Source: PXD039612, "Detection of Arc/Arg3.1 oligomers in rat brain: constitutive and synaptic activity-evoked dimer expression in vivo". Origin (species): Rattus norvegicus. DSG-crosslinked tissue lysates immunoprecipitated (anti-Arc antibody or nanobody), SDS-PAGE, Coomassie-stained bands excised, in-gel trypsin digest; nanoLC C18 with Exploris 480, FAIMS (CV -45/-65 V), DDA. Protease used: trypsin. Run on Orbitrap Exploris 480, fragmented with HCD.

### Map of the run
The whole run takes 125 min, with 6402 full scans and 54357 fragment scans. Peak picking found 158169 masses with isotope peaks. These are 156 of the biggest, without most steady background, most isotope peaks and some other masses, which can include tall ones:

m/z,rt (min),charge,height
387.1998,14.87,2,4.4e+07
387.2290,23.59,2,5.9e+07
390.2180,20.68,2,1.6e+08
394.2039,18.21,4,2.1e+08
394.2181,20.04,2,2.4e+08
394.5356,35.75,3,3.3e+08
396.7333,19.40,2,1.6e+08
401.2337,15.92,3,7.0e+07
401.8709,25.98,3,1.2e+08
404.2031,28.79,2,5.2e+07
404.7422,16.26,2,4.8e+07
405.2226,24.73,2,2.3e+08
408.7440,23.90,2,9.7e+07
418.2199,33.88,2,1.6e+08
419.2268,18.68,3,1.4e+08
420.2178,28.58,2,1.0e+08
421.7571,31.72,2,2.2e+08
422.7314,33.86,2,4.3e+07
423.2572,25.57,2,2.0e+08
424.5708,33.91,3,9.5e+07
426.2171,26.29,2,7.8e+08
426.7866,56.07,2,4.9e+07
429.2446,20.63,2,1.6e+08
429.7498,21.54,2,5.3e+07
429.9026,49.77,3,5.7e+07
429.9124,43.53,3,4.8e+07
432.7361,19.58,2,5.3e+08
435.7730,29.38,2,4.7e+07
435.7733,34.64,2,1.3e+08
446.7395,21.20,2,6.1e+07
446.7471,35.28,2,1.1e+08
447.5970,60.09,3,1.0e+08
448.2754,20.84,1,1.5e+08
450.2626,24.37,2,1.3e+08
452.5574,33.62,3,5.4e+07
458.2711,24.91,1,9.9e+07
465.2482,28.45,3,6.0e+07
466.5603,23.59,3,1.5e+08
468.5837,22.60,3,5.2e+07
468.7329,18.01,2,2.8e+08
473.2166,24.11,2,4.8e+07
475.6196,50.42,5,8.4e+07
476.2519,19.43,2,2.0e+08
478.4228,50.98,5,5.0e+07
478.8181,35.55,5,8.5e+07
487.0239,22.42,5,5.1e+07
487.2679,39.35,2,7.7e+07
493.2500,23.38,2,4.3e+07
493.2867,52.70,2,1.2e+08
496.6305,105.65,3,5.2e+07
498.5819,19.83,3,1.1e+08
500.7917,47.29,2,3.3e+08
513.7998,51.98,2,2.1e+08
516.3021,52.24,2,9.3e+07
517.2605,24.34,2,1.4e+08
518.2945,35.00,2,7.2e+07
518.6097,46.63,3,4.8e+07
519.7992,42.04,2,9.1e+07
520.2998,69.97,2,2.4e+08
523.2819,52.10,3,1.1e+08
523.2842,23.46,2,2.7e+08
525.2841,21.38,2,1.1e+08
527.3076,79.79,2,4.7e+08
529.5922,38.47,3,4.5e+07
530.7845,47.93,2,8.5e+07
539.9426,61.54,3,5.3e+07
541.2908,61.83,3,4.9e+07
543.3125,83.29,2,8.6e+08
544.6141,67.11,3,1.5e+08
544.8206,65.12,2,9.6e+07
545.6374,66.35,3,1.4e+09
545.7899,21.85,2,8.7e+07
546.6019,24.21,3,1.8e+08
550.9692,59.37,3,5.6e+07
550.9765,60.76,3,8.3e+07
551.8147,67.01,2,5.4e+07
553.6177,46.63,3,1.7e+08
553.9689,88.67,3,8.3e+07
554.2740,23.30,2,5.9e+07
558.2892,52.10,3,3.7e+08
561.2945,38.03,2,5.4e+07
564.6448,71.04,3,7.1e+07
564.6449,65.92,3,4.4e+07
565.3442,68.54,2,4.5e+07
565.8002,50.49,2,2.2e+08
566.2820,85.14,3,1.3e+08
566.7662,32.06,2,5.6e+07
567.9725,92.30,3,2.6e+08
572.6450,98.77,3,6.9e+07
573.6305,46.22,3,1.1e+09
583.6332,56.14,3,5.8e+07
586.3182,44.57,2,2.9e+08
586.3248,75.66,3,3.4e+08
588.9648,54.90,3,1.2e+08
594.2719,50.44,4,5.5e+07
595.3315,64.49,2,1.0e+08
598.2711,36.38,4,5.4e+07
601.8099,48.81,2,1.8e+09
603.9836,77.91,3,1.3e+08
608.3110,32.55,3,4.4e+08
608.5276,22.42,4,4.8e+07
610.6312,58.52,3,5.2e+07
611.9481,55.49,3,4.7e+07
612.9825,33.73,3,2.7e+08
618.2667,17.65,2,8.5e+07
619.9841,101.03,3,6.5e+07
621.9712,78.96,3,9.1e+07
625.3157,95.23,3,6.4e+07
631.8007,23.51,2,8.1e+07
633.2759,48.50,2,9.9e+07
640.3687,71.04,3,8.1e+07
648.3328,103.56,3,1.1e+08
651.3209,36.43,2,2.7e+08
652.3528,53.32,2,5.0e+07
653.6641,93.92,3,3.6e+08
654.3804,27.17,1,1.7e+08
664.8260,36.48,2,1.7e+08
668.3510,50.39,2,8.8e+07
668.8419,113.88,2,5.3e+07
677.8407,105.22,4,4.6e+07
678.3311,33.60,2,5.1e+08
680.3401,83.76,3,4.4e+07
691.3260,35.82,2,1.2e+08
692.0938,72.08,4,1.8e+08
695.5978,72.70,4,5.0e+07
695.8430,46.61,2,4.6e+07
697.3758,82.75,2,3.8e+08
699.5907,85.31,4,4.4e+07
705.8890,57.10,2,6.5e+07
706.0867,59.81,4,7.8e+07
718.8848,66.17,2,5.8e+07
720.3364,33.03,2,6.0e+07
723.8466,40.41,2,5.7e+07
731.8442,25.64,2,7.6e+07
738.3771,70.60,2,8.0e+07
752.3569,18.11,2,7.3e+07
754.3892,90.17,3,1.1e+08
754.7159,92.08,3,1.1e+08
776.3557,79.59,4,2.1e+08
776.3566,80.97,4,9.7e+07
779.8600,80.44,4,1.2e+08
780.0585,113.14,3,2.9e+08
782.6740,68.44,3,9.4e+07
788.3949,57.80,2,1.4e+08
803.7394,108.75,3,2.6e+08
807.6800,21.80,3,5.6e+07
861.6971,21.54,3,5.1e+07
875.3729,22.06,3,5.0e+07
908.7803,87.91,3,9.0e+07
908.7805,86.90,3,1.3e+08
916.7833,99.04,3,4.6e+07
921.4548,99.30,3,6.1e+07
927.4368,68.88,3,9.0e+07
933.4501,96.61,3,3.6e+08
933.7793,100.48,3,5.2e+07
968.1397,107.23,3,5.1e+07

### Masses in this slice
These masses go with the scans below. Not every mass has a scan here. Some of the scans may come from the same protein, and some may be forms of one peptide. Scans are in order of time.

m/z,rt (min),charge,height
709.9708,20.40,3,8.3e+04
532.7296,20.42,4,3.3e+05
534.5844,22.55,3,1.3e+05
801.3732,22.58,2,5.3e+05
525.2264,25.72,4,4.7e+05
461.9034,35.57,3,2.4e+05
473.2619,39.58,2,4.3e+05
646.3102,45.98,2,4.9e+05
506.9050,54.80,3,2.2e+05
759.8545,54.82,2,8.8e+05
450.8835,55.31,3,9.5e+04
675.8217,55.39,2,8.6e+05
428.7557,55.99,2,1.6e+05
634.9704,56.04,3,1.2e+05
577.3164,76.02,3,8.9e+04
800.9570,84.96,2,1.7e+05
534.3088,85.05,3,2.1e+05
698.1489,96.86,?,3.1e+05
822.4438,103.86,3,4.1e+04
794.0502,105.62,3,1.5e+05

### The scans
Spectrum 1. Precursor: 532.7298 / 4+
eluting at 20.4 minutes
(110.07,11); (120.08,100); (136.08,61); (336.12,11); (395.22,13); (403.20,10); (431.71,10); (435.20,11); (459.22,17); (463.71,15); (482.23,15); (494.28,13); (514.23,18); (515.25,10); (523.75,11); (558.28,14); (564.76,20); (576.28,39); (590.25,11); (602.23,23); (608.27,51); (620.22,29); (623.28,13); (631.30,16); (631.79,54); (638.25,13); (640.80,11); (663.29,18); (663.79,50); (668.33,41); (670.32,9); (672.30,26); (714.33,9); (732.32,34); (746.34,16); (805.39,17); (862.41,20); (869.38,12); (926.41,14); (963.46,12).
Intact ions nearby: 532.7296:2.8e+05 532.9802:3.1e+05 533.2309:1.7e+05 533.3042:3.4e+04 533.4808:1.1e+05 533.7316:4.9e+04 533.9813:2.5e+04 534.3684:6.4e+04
Fragment assignments: 120.08 imm F; 136.08 imm Y; 608.27 y10^2; 663.79 y11-NH3^2; 668.33 y5-CH4SO; 576.28 y10-CH4SO^2; 732.32 y5; 620.22 b7-H2O; 672.30 y11^2; 564.76 y9^2; 862.41 y7-CH4SO; 514.23 y8^2; 663.29 y11-H2O^2; 459.22 y3; 805.39 y6-CH4SO; 463.71 y7^2; 482.23 y8-CH4SO^2; 926.41 y7; 558.28 y4; 395.22 y3-CH4SO; 638.25 b7; 494.28 y4-CH4SO; 869.38 y6; 963.46 y8-CH4SO; 336.12 b3; 110.07 imm H; 435.20 y6^2; 431.71 y7-CH4SO^2; 403.20 y6-CH4SO^2
Rank 1: YGDGGSTFQSTTGHC(+71.04)VHM(+15.99)R, fairly confident
From: Heterogeneous nuclear ribonucleoprotein H (Hnrnph1, Q8VHV7)

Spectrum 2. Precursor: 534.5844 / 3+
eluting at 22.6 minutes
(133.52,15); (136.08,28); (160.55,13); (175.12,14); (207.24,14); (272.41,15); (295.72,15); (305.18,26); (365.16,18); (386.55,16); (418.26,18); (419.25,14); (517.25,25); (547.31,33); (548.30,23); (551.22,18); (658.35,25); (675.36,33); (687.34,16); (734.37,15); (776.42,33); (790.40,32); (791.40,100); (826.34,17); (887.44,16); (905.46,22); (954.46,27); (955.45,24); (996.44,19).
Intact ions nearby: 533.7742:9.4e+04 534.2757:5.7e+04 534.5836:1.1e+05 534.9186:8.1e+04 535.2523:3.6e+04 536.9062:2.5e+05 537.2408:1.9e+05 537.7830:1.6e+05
Fragment assignments: 547.31 y5; 675.36 y6; 776.42 y7; 305.18 y3; 658.35 y6-NH3; 517.25 y9^2; 905.46 y8; 551.22 b8-H2O; 418.26 y4; 365.16 b6-H2O; 826.34 b10; 887.44 y8-H2O; 687.34 y13^2
Rank 1: GGGGPGGEQETQELASK, confident
From: Transcriptional regulator protein Pur-beta (Purb, Q68A21)

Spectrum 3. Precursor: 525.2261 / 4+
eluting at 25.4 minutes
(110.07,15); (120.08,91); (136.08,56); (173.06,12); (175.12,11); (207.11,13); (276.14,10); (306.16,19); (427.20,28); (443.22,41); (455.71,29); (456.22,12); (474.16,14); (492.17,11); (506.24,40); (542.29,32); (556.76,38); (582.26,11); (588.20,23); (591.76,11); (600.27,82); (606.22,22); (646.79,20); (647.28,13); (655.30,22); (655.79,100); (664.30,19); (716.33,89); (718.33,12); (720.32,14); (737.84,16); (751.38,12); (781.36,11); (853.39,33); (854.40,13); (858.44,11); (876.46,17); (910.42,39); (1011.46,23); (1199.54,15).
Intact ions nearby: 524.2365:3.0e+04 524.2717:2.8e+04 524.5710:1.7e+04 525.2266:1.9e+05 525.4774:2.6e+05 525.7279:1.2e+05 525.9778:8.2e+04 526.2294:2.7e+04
Fragment assignments: 120.08 imm F; 136.08 imm Y; 443.22 y3; 853.39 y15^2; 542.29 y4; 306.16 y2; 110.07 imm H; 175.12 y1; 781.36 y13^2
Rank 1: YGDGGSTFQSTTGHC(+57.02)VHMR, fairly confident
From: Heterogeneous nuclear ribonucleoprotein H (Hnrnph1, Q8VHV7)

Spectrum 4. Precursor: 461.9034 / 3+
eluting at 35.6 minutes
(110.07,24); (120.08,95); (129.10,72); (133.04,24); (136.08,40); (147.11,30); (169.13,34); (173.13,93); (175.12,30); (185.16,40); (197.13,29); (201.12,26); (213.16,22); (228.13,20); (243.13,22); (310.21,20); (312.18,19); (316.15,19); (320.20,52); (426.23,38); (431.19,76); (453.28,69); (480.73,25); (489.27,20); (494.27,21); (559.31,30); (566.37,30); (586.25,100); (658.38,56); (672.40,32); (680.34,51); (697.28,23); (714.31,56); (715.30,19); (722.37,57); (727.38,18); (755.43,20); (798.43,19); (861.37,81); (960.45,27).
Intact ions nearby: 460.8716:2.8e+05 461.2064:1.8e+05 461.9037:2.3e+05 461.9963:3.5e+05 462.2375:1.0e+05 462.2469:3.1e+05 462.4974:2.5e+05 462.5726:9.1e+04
Fragment assignments: 586.25 y4; 120.08 imm F; 861.37 y6; 431.19 y6^2; 714.31 y5; 426.23 y3; 175.12 y1; 960.45 y7; 480.73 y7^2; 110.07 imm H; 133.04 imm C(cam); 697.28 y5-NH3; 310.21 int(PVL); 312.18 y2
Rank 1: NPVLVFQC(+57.02)NHR, confident
From: E3 ubiquitin-protein ligase parkin (Prkn, Q9JK66)

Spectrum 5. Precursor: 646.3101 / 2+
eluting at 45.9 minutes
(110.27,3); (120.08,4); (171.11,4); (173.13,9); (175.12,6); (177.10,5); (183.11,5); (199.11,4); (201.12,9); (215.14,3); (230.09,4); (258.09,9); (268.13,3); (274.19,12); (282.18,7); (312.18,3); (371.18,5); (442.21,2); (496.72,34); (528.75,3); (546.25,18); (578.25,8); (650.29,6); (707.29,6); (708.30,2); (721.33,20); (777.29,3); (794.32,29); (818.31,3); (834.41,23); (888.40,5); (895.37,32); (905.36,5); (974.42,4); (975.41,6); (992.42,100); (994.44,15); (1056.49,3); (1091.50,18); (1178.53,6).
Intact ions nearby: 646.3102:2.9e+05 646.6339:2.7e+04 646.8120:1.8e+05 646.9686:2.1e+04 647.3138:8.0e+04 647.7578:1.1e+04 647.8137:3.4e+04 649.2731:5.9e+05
Fragment assignments: 834.41 y7; 721.33 y6; 1091.50 y9; 546.25 y9^2; 994.44 y8; 274.19 y2; 201.12 b2; 173.13 a2; 175.12 y1; 650.29 y5; 183.11 b2-H2O; 371.18 int(IPC(+57.02)); 442.21 int(PC(+57.02)IA)
Rank 1: SIPC(+57.02)IAC(+57.02)TDVR, confident
From: E3 ubiquitin-protein ligase parkin (Prkn, Q9JK66)

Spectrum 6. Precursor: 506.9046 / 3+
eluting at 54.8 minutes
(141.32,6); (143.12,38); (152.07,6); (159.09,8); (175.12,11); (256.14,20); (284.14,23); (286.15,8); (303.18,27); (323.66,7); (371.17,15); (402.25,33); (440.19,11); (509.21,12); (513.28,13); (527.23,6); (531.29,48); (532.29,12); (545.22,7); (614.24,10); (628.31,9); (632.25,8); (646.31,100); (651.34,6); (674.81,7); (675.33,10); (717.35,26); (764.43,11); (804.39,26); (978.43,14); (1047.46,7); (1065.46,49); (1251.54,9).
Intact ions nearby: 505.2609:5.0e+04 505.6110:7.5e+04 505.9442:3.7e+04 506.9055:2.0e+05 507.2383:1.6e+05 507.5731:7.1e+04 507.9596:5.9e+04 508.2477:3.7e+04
Fragment assignments: 646.31 y5; 1065.46 y9; 531.29 y4; 143.12 a2; 402.25 y3; 303.18 y2; 717.35 y6; 804.39 y7; 284.14 int(PW); 256.14 int(PW-CO); 371.17 int(PWS); 978.43 y8; 513.28 y4-H2O; 175.12 y1; 1251.54 y10; 628.31 y5-H2O; 159.09 imm W; 286.15 y2-NH3; 632.25 int(PWSC(+71.04)S); 323.66 y5^2; 545.22 int(PWSC(+71.04)); 674.81 y11^2; 1047.46 y9-H2O
Rank 1: GLPWSC(+71.04)SADEVQR, fairly confident
From: Heterogeneous nuclear ribonucleoprotein H (Hnrnph1, Q8VHV7)

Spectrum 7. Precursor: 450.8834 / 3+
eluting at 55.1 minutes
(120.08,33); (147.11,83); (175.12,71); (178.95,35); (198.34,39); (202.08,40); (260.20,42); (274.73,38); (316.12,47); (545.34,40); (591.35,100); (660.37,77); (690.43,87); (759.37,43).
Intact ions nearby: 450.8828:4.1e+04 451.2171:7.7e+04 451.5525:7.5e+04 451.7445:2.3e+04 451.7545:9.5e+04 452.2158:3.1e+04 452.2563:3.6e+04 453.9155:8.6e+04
Fragment assignments: 147.11 y1; 660.37 y5; 316.12 b3; 260.20 y2; 202.08 b2; 545.34 y4
Rank 1: SNNVEM(+15.99)DWVLK, confident
From: Heterogeneous nuclear ribonucleoprotein H (Hnrnph1, Q8VHV7)

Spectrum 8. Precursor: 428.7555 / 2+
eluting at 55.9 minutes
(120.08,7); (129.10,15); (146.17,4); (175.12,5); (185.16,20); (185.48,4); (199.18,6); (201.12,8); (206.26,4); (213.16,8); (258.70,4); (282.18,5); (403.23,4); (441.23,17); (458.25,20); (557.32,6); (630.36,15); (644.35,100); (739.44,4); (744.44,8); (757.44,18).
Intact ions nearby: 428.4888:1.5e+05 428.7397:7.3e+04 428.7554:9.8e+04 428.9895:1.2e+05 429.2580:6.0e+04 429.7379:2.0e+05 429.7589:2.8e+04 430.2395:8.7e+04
Fragment assignments: 644.35 y5; 458.25 y3; 185.16 a2; 757.44 y6; 441.23 y3-NH3; 201.12 int(LS); 213.16 b2; 557.32 y4; 282.18 b3-H2O; 175.12 y1; 739.44 y6-H2O
Rank 1: VLSVPWR, confident
From: Tissue factor (F3, P42533)

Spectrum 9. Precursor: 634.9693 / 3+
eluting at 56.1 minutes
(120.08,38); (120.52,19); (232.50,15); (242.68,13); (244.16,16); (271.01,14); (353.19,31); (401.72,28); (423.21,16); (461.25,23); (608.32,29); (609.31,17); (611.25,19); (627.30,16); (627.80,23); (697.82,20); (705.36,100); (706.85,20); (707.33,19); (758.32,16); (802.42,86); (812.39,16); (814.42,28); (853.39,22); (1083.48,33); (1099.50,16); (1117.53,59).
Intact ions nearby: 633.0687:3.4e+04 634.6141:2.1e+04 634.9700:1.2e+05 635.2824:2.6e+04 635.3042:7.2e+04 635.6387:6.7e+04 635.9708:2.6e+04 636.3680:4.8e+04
Fragment assignments: 705.36 y6; 802.42 y7; 1117.53 y10; 120.08 imm F; 1083.48 b10-H2O; 353.19 y6^2; 608.32 y5; 401.72 y7^2; 627.80 y11^2; 461.25 y4; 697.82 y13-H2O^2; 1099.50 y10-H2O
Rank 1: ETLFGTHGEEPPFTNAR, fairly confident
From: Tissue factor (F3, P42533)

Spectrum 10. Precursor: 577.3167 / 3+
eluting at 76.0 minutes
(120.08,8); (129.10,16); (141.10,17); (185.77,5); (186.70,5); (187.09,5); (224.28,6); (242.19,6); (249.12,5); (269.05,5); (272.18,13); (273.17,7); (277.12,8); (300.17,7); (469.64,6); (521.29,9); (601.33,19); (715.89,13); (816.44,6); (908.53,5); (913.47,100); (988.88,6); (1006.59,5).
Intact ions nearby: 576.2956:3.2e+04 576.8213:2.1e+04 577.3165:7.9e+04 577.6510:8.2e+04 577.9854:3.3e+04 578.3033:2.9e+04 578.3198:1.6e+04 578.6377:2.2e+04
Fragment assignments: 913.47 y8; 601.33 y5; 272.18 a2; 715.89 y12^2; 521.29 y9^2; 277.12 int(EF); 120.08 imm F; 300.17 b2; 242.19 int(LK); 249.12 int(EF-CO)
Rank 1: LWEFLKPNTPLESR, fairly confident
From: ELMO domain containing 1 (Elmod1, A0A8I6GJG9)

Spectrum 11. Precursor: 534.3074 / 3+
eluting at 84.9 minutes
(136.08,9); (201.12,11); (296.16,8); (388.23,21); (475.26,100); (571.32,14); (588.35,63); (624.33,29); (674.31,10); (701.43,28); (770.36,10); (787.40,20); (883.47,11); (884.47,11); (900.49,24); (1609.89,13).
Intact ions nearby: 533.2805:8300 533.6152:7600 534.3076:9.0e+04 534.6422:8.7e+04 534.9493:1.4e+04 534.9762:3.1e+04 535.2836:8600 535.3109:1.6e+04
Fragment assignments: 475.26 y5; 588.35 y6; 624.33 b6; 701.43 y7; 900.49 b8; 388.23 y4; 787.40 b7; 571.32 y6-NH3; 201.12 int(LS); 674.31 int(PVANEY); 136.08 imm Y
Rank 1: LPVANEYLLLSGGVR, fairly confident
From: Nucleotidyltransferase MB21D2 (Mb21d2, D4ACS3)

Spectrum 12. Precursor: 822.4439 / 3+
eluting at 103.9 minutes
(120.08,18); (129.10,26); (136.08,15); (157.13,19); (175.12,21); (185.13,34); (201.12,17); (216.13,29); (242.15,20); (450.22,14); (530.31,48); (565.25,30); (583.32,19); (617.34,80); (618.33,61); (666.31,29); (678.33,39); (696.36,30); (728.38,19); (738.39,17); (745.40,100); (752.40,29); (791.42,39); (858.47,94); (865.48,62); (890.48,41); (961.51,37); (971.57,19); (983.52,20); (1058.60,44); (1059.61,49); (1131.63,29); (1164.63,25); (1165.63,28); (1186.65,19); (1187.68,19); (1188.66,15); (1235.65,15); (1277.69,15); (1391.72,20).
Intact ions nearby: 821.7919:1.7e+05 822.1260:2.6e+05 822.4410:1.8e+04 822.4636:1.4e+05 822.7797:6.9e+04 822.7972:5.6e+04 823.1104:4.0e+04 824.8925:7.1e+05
Fragment assignments: 865.48 b8; 890.48 y8; 791.42 y7; 678.33 y6; 961.51 y9; 565.25 y5; 696.36 b14^2; 216.13 y2-H2O; 752.40 b7; 1131.63 y11; 129.10 y1-H2O; 1391.72 b14; 242.15 int(GLA); 1235.65 b12; 450.22 y4
Rank 1: VDLSSHILPADSVGLAVILDTDSK, fairly confident
From: E3 ubiquitin-protein ligase parkin (Prkn, Q9JK66)

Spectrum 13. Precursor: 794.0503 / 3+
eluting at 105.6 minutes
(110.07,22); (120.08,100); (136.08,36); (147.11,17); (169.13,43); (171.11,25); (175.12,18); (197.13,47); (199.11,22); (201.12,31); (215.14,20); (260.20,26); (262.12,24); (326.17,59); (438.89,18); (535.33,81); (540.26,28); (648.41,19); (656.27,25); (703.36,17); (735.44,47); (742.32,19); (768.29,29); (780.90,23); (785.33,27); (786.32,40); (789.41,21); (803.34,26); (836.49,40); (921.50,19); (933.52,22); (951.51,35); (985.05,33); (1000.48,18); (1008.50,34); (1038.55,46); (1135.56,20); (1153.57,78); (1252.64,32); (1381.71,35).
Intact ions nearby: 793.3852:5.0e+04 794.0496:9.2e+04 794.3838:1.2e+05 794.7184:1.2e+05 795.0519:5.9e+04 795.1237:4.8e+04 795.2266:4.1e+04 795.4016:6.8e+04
Fragment assignments: 120.08 imm F; 535.33 y4; 1153.57 y10; 326.17 int(PVE); 735.44 y6; 197.13 int(PV); 1038.55 y9; 169.13 int(PV-CO); 836.49 y7; 786.32 b7-NH3; 136.08 imm Y; 951.51 y8; 1252.64 y11; 201.12 int(SI); 540.26 int(PVEVD); 785.33 b7-H2O; 260.20 y2; 803.34 b7; 656.27 b6; 262.12 b2; 789.41 y14^2; 1135.56 y10-H2O; 648.41 y5; 147.11 y1
Rank 1: FNSSYGFPVEVDSDTSIFQLK, confident
From: E3 ubiquitin-protein ligase parkin (Prkn, Q9JK66)

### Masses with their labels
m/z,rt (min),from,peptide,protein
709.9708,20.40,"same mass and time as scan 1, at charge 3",YGDGGSTFQSTTGHC(+71.04)VHM(+15.99)R,Hnrnph1
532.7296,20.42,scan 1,YGDGGSTFQSTTGHC(+71.04)VHM(+15.99)R,Hnrnph1
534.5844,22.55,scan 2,GGGGPGGEQETQELASK,Purb
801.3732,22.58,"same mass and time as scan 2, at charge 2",GGGGPGGEQETQELASK,Purb
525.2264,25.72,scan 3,YGDGGSTFQSTTGHC(+57.02)VHMR,Hnrnph1
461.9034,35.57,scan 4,NPVLVFQC(+57.02)NHR,Prkn
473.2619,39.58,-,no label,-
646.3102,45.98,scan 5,SIPC(+57.02)IAC(+57.02)TDVR,Prkn
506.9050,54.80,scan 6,GLPWSC(+71.04)SADEVQR,Hnrnph1
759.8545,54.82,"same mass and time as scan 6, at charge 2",GLPWSC(+71.04)SADEVQR,Hnrnph1
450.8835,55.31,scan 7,SNNVEM(+15.99)DWVLK,Hnrnph1
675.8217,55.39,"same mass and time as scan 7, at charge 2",SNNVEM(+15.99)DWVLK,Hnrnph1
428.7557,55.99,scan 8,VLSVPWR,F3
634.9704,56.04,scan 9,ETLFGTHGEEPPFTNAR,F3
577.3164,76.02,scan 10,LWEFLKPNTPLESR,Elmod1
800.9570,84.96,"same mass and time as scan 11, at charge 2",LPVANEYLLLSGGVR,Mb21d2
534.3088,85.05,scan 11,LPVANEYLLLSGGVR,Mb21d2
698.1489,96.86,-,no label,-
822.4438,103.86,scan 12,VDLSSHILPADSVGLAVILDTDSK,Prkn
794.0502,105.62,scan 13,FNSSYGFPVEVDSDTSIFQLK,Prkn

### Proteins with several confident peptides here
- Scans 1, 3, 6 and 7: 3 peptides of Heterogeneous nuclear ribonucleoprotein H (Hnrnph1, Q8VHV7). These scans cover residues 17-29, 88-98 and 276-294 of its 449 residues.
- Scans 4, 5, 12 and 13: 4 peptides of E3 ubiquitin-protein ligase parkin (Prkn, Q9JK66). These scans cover residues 7-27, 105-128 and 235-256 of its 465 residues.
- Scans 8 and 9: 2 peptides of Tissue factor (F3, P42533). These scans cover residues 102-108 and 115-131 of its 295 residues.